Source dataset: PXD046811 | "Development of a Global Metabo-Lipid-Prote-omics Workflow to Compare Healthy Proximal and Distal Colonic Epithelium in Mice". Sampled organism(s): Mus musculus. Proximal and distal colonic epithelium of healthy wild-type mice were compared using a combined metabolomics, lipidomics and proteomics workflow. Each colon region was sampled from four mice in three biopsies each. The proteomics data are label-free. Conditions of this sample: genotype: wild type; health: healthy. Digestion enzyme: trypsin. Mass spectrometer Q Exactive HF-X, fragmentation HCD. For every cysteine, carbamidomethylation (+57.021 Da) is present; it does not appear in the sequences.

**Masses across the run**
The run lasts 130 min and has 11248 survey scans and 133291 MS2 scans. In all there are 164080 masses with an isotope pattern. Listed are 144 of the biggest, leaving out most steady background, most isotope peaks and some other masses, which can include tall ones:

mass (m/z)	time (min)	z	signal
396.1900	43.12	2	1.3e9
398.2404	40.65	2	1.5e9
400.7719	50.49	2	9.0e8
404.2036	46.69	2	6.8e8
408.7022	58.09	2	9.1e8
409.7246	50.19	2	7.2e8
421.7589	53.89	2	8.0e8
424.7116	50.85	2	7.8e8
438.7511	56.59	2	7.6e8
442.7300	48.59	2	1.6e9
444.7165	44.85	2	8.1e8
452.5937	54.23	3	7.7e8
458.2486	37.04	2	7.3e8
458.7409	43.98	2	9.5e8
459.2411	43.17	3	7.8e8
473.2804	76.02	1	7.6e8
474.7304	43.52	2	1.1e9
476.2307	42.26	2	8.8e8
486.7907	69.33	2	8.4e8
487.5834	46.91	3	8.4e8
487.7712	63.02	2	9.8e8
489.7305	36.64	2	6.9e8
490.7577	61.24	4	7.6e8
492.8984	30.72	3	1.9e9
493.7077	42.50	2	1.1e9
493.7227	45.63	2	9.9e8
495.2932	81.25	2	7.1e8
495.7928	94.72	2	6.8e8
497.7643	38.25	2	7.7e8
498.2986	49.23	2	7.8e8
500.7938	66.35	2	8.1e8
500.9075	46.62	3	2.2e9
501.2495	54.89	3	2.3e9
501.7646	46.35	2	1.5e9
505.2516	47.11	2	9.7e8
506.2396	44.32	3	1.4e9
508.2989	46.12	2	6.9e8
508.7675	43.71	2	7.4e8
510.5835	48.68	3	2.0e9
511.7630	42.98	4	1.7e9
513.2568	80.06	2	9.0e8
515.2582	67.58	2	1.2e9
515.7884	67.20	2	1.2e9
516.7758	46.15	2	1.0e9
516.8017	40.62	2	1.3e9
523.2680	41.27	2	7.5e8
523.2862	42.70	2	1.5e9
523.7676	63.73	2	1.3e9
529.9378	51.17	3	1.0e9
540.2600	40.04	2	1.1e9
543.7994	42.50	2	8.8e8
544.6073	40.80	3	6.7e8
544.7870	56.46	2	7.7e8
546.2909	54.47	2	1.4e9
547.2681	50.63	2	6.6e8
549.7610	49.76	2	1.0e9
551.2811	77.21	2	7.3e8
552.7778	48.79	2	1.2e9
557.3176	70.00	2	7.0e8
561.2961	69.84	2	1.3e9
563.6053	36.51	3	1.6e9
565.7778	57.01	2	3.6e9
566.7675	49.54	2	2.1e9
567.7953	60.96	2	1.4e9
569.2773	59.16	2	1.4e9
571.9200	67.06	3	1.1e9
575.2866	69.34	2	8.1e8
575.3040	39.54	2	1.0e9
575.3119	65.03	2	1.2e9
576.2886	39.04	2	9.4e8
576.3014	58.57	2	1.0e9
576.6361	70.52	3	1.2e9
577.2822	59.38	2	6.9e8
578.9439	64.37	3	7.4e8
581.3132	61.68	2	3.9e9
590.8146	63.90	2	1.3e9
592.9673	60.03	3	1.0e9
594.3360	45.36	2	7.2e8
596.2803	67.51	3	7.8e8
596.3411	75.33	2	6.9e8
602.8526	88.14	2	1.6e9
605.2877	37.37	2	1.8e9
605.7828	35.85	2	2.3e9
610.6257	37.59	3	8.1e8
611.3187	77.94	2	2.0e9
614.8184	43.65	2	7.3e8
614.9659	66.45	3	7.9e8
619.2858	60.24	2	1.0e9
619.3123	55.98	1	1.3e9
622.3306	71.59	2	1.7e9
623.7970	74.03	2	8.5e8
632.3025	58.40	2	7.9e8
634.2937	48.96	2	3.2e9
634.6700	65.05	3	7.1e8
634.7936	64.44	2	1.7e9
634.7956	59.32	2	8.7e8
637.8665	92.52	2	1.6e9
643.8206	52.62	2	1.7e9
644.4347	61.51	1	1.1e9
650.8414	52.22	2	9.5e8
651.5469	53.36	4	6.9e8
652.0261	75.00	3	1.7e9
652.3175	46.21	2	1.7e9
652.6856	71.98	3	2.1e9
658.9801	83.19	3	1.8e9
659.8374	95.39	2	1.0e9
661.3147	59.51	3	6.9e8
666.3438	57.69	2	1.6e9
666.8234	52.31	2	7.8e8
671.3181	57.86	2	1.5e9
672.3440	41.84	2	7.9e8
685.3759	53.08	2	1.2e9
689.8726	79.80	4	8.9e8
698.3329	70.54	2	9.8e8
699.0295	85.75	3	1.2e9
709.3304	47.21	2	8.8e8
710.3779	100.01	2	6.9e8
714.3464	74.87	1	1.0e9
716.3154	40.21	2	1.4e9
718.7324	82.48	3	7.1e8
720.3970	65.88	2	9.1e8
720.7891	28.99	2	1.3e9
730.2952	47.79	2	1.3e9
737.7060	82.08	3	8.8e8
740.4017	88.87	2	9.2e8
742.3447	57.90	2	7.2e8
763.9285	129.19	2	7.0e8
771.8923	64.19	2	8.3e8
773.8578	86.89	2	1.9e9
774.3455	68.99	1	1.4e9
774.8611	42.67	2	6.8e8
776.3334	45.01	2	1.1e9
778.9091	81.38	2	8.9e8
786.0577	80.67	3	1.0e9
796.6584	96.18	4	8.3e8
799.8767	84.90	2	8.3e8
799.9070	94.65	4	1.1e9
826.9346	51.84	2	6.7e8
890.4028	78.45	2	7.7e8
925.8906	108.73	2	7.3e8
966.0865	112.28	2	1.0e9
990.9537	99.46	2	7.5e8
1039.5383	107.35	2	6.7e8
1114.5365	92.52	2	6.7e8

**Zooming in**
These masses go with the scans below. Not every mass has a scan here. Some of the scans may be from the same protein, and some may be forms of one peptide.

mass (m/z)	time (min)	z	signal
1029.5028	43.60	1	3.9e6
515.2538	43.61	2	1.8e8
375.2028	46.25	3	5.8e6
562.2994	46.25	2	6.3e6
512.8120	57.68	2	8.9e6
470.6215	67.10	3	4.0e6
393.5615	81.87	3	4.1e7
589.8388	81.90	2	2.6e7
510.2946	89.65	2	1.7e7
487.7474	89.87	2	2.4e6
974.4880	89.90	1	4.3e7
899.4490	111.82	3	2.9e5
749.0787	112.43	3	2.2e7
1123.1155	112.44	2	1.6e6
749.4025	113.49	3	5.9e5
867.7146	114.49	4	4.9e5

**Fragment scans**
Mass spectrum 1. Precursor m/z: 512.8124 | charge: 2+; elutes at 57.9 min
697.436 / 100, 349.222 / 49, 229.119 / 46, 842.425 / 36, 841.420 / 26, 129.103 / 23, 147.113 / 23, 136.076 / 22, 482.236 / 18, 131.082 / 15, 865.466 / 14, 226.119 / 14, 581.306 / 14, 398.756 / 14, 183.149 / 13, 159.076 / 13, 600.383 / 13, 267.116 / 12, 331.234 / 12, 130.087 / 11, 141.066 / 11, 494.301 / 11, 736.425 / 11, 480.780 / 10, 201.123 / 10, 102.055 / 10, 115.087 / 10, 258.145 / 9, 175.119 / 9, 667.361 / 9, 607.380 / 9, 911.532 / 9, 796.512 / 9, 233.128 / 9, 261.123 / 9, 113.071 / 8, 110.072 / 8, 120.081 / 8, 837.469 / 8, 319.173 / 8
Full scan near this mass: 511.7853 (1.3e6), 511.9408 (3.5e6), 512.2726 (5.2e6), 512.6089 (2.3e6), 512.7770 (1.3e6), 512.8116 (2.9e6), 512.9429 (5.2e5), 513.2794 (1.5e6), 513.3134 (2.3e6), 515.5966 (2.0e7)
Potential peptides:
- IDVPSLRPK	99%
Peak identities:
ion	m/z
y6	697.436
y6^2+	349.222
b2	229.119
y1-H2O	129.103
y1	147.113
y7^2+	398.756
y5	600.383
y1-NH3	130.087
a2	201.123
y8	911.532
y7	796.512
Likely interfering peptide: EKPQPIPYVYGSR (3+, m/z 511.94): y1 175.119, b2 258.145, y3 319.173, y4 482.236, y5 581.306, y7 841.420

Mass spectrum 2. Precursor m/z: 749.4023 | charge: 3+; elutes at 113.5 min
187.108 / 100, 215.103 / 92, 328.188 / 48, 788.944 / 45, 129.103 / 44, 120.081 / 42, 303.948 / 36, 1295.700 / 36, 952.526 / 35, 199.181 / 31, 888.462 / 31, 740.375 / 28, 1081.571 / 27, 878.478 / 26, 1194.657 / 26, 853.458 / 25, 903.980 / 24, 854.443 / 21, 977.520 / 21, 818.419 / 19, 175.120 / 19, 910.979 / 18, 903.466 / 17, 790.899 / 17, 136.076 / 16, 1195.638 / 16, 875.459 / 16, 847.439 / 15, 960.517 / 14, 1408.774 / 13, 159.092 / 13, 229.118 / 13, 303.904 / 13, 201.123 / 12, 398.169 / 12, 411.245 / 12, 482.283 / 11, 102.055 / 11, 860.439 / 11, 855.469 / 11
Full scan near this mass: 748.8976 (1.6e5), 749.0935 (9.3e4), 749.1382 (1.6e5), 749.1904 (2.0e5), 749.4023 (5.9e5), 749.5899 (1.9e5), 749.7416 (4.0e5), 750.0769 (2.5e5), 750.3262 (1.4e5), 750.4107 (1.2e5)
Potential peptides:
- DVILDNPALTLEVLEQ[Deamidated]AHVR	98%
Peak identities:
ion	m/z
a2	187.108
b2	215.103
b3	328.188
y14^2+	788.944
y11	1295.700
y8	952.526
y6	740.375
y9	1081.571
y10	1194.657
y7	853.458
y1	175.120
y16^2+	903.466
y12	1408.774
internal LD	229.118
internal LD-CO	201.123
internal DNPA	398.169
y3	411.245
y4	482.283
imm E	102.055

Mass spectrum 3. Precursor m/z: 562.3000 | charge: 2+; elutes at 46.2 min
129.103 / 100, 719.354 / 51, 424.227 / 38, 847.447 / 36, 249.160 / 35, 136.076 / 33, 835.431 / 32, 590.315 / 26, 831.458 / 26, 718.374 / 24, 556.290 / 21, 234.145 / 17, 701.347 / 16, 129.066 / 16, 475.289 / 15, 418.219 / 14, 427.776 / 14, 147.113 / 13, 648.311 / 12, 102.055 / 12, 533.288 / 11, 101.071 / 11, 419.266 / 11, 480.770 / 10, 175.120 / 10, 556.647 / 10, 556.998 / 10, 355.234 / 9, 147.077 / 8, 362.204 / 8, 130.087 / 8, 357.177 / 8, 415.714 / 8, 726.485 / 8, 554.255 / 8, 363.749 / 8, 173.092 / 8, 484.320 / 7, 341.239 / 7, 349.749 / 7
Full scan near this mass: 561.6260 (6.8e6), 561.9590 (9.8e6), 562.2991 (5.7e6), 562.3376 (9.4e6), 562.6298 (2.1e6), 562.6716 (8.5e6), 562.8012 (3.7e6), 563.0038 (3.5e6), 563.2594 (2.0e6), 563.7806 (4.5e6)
Potential peptides:
- YLKADNMIR	99%
Peak identities:
ion	m/z
y6	719.354
y7^2+	424.227
y7	847.447
a2	249.160
imm Y	136.076
y6-H2O	701.347
y5	648.311
y4	533.288
y8^2+	480.770
y1	175.120
y7-NH3^2+	415.714

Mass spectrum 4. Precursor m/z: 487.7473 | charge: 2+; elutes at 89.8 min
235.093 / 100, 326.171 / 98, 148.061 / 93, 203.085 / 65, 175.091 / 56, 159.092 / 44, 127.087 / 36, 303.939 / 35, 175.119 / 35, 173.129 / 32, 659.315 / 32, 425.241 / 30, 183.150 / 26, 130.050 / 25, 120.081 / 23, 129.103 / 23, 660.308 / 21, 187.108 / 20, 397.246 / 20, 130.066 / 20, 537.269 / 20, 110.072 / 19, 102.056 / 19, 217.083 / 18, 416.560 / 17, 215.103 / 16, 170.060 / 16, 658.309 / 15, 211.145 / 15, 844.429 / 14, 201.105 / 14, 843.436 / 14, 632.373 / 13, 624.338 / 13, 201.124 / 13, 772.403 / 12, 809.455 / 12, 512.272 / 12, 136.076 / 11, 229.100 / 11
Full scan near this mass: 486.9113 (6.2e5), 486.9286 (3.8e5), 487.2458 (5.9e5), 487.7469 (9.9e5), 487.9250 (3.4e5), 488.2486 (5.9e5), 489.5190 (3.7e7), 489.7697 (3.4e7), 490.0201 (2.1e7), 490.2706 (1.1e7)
Potential peptides:
- AMLPIDVSE	99%
Peak identities:
ion	m/z
y2	235.093
internal PID	326.171
y1	148.061
b2	203.085
a2	175.091
y6	659.315
internal PIDV	425.241
y1-H2O	130.050
imm E	102.056
y2-H2O	217.083
y7	772.403
internal PIDVS	512.272

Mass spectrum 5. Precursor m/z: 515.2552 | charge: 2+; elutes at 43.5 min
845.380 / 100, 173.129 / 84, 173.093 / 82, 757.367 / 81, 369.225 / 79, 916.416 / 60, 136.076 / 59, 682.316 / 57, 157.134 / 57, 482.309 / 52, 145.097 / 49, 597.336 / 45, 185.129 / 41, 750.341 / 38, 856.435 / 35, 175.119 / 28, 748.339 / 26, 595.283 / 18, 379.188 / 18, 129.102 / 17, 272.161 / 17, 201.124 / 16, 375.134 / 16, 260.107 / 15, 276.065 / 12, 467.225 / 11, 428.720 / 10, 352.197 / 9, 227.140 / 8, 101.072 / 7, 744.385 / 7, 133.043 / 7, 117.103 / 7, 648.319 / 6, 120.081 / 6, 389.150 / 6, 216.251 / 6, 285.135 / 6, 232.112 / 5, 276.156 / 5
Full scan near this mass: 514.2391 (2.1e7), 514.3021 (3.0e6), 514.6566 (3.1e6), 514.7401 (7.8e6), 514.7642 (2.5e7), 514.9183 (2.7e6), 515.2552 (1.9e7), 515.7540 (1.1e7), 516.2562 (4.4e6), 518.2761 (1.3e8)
Potential peptides:
- IAYSQYER	99%
Peak identities:
ion	m/z
y6	845.380
y7	916.416
imm Y	136.076
y5	682.316
a2	157.134
b2	185.129
y1	175.119
y4	595.283
y3	467.225
imm Q	101.072
Likely interfering peptide: TAVCDIPPR (2+, m/z 514.76): b2 173.093, b3 272.161, y3 369.225, y4 482.309, y5 597.336, y6 757.367, y7 856.435

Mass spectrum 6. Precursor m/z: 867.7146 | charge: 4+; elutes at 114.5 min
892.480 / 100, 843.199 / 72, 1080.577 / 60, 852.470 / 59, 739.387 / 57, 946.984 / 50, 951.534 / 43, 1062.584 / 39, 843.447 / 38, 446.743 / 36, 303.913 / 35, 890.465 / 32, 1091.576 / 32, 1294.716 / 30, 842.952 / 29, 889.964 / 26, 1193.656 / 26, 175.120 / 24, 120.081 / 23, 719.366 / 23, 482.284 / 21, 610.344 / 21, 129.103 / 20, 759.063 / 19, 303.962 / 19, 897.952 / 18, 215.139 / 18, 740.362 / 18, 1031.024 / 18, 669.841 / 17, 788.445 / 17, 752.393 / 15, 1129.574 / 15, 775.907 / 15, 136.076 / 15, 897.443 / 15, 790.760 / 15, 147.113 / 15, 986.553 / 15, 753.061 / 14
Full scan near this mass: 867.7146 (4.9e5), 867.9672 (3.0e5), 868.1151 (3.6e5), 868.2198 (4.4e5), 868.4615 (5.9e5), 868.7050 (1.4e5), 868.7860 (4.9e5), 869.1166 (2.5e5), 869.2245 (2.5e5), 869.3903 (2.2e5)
Potential peptides:
- VPDEAEVVVERDVILDNPALTLEVLEQAHVR	99%
Peak identities:
ion	m/z
y30^4+ M+1	843.199
y9	1080.577
y7	852.470
y6	739.387
b17^2+	946.984
y8	951.534
y9-H2O	1062.584
y30^4+ M+2	843.447
b16^2+ M+1	890.465
y11	1294.716
y30^4+	842.952
b16^2+	889.964
y10	1193.656
y1	175.120
b13^2+	719.366
y4	482.284
y5	610.344
internal LT	215.139
b19^2+	1031.024
b12^2+	669.841
y14^2+	788.445
b21-NH3^2+	1129.574
b14^2+	775.907

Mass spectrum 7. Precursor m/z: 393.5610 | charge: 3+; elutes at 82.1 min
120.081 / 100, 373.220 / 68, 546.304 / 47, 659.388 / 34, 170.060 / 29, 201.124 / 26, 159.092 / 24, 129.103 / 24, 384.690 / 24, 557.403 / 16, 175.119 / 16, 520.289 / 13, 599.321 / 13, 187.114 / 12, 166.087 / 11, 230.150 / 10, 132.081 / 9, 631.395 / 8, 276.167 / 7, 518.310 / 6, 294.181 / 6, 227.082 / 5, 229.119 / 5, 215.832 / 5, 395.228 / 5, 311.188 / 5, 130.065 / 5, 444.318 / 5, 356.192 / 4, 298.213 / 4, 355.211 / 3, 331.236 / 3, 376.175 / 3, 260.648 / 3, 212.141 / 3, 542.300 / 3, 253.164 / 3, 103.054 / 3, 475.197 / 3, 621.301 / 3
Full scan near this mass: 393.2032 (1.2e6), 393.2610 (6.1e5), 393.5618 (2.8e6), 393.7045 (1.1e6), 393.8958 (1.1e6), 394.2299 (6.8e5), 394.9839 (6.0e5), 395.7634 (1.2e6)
Potential peptides:
- IRFEIFPTR	99%
Peak identities:
ion	m/z
imm F	120.081
y3	373.220
b4	546.304
b5	659.388
y1	175.119
y4	520.289
y3^2+	187.114
a5	631.395
y2	276.167
a4	518.310
y3-NH3	356.192
y3-H2O	355.211
y4^2+	260.648
b2-NH3	253.164

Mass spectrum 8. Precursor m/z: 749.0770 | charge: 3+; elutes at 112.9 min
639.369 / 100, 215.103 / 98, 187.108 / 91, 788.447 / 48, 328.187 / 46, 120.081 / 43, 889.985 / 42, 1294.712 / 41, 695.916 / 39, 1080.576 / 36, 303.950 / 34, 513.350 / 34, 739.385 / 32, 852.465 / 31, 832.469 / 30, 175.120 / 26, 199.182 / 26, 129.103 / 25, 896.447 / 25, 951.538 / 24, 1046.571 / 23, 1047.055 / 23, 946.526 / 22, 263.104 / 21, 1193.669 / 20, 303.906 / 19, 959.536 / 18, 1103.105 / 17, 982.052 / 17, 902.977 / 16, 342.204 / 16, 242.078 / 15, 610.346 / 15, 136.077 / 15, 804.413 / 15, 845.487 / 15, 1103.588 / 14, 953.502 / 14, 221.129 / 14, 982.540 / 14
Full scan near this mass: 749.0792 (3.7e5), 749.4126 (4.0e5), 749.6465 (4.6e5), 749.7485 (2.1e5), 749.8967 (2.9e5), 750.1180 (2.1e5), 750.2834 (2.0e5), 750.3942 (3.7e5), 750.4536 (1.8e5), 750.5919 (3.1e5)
Against scan 2, this peptide measures about 0.98 Da lighter. Recurring here: that scan's b2, b3 and y1. Moved by the same mass: scan 2's y6 to 739.385, y7 to 852.465, y8 to 951.538, y9 to 1080.576, y10 to 1193.669.
Potential peptides:
- DVILDNPALTLEVLEQAHVR	99%
Peak identities:
ion	m/z
b2	215.103
a2	187.108
y14^2+	788.447
b3	328.187
b12	1294.712
y9	1080.576
y6	739.385
y7	852.465
y1	175.120
y8	951.538
y10	1193.669
y17^2+	959.536
y16^2+	902.977
internal ILD	342.204
y5	610.346

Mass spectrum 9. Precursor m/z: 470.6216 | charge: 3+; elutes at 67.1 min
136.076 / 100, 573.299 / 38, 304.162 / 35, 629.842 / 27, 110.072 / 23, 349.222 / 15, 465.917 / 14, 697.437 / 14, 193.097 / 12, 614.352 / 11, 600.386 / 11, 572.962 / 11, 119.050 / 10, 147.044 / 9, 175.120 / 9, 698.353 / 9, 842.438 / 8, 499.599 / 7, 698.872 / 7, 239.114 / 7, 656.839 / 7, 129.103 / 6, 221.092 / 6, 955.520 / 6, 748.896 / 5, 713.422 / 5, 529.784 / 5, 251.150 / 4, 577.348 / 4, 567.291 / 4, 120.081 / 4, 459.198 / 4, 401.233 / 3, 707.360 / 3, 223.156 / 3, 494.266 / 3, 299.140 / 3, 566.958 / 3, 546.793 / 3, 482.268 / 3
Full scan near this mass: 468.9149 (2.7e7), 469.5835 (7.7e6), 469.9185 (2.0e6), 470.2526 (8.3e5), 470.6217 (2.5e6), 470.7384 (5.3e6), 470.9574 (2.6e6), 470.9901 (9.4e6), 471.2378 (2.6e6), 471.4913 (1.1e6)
Relative to scan 1, the neutral mass is about 385.23 Da heavier. The peaks in common include scan 1's y5, y6 and y6^2+. Shifted by that mass: that scan's b2 to 614.352 (b6 here).
Potential peptides:
- GSLKIDVPSLRPK	90%
Peak identities:
ion	m/z
y6^2+	349.222
y6	697.437
b6	614.352
y5	600.386
y1-H2O	129.103
b7	713.422

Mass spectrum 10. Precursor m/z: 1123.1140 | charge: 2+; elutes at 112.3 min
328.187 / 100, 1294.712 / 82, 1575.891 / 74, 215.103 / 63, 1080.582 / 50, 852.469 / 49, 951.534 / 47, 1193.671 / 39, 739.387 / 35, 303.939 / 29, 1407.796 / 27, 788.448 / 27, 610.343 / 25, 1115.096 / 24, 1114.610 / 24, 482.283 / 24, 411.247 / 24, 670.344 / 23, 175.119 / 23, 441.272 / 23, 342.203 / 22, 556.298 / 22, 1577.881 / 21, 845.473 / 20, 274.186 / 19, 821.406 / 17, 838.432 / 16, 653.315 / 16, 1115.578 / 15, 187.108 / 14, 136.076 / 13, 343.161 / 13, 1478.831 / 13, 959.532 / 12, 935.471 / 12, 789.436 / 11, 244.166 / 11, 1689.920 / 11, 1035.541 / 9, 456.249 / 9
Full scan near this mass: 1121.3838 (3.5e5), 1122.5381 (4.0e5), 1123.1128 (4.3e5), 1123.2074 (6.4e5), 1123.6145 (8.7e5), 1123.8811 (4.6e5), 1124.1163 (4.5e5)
Same neutral mass as scan 8, in a different charge state. Shared peaks include scan 8's y5, y6, y7, y8, y9, y10, y14^2+ and y17^2+.
Potential peptides:
- DVILDNPALTLEVLEQAHVR	99%
Peak identities:
ion	m/z
b3	328.187
y14	1575.891
b2	215.103
y9	1080.582
y7	852.469
y8	951.534
y10	1193.671
y6	739.387
y12	1407.796
y14^2+	788.448
y5	610.343
p-NH3^2+	1114.610
y4	482.283
y3	411.247
b6	670.344
y1	175.119
b4	441.272
internal ILD	342.203
b5	556.298
y15^2+	845.473
y2	274.186
b8-NH3	821.406
b8	838.432
b6-NH3	653.315
a2	187.108
internal LDN	343.161
y13	1478.831
y17^2+	959.532
y15	1689.920
b10-NH3	1035.541
internal ILDN	456.249

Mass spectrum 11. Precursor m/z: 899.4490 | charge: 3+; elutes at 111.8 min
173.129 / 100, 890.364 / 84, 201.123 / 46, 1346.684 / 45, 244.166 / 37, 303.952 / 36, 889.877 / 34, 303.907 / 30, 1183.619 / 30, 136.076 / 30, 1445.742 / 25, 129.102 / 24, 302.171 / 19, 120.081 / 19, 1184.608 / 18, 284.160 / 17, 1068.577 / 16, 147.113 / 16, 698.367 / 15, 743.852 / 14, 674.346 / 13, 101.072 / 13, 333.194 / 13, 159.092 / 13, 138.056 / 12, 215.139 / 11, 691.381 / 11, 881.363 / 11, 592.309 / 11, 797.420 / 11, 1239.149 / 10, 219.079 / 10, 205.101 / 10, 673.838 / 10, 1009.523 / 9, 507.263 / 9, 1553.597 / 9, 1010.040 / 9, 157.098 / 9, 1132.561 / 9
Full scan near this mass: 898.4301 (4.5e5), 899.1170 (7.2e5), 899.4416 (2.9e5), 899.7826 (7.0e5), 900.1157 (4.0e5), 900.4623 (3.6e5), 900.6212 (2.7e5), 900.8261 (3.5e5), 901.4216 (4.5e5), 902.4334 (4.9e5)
Potential peptides:
- TVTMNMTAWTIVYN[Deamidated]GTLVHEVWK with an M+1 precursor	90%
Peak identities:
ion	m/z
a2	173.129
b2	201.123
y11	1346.684
y10	1183.619
imm Y	136.076
y12	1445.742
y1-H2O	129.102
b3	302.171
b3-H2O	284.160
y9	1068.577
y1	147.113
y5	698.367
y2	333.194
imm W	159.092
internal TI	215.139
y10^2+	592.309
y6	797.420
y11^2+	673.838
y17^2+	1009.523
b20^2+	1132.561

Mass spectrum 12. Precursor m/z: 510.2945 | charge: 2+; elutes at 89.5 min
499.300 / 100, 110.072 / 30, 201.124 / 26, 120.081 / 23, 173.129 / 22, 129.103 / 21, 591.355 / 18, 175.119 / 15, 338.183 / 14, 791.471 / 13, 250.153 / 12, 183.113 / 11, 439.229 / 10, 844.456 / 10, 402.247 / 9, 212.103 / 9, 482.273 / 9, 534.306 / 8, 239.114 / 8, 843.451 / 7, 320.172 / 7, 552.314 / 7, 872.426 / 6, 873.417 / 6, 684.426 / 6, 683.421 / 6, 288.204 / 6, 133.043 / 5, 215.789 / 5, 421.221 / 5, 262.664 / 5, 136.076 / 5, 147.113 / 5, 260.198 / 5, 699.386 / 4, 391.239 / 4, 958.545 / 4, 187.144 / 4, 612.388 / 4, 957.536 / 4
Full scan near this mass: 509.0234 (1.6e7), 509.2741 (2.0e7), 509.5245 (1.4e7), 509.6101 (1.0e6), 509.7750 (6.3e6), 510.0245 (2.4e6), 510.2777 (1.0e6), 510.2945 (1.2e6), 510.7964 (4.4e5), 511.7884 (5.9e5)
Potential peptides:
- EVSLSLMLK	90%
Peak identities:
ion	m/z
a2	201.124
y1-H2O	129.103
y5	591.355
y7	791.471
y1	147.113
y2	260.198
y3	391.239

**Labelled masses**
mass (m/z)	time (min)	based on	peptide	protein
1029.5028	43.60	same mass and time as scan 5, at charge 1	IAYSQYER	Tgm3
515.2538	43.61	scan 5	IAYSQYER	Tgm3
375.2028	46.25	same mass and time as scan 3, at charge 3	YLKADNMIR	Tgm3
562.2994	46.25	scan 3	YLKADNMIR	Tgm3
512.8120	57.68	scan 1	IDVPSLRPK	Tgm3
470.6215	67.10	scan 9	GSLKIDVPSLRPK	Tgm3
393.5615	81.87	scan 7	IRFEIFPTR	Tgm3
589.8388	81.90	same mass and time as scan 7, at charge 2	IRFEIFPTR	Tgm3
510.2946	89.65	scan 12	EVSLSLMLK	Tgm3
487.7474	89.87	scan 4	AMLPIDVSE	Tgm3
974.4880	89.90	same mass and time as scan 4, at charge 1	AMLPIDVSE	Tgm3
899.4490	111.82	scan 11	TVTMNMTAWTIVYN[Deamidated]GTLVHEVWK with an M+1 precursor	Tgm3
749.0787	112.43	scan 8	DVILDNPALTLEVLEQAHVR	Tgm3
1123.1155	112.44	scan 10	DVILDNPALTLEVLEQAHVR	Tgm3
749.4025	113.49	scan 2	DVILDNPALTLEVLEQ[Deamidated]AHVR	Tgm3
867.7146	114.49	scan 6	VPDEAEVVVERDVILDNPALTLEVLEQAHVR	Tgm3

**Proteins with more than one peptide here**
- Scans 1, 2, 3, 4, 5, 6, 7, 8, 9, 10, 11 and 12: 10 peptides of Protein-glutamine gamma-glutamyltransferase E (Tgm3, Q08189). These scans cover residues 498-506, 514-536, 555-571, 578-608, 640-652, 657-665 and 685-693 of its 693 residues.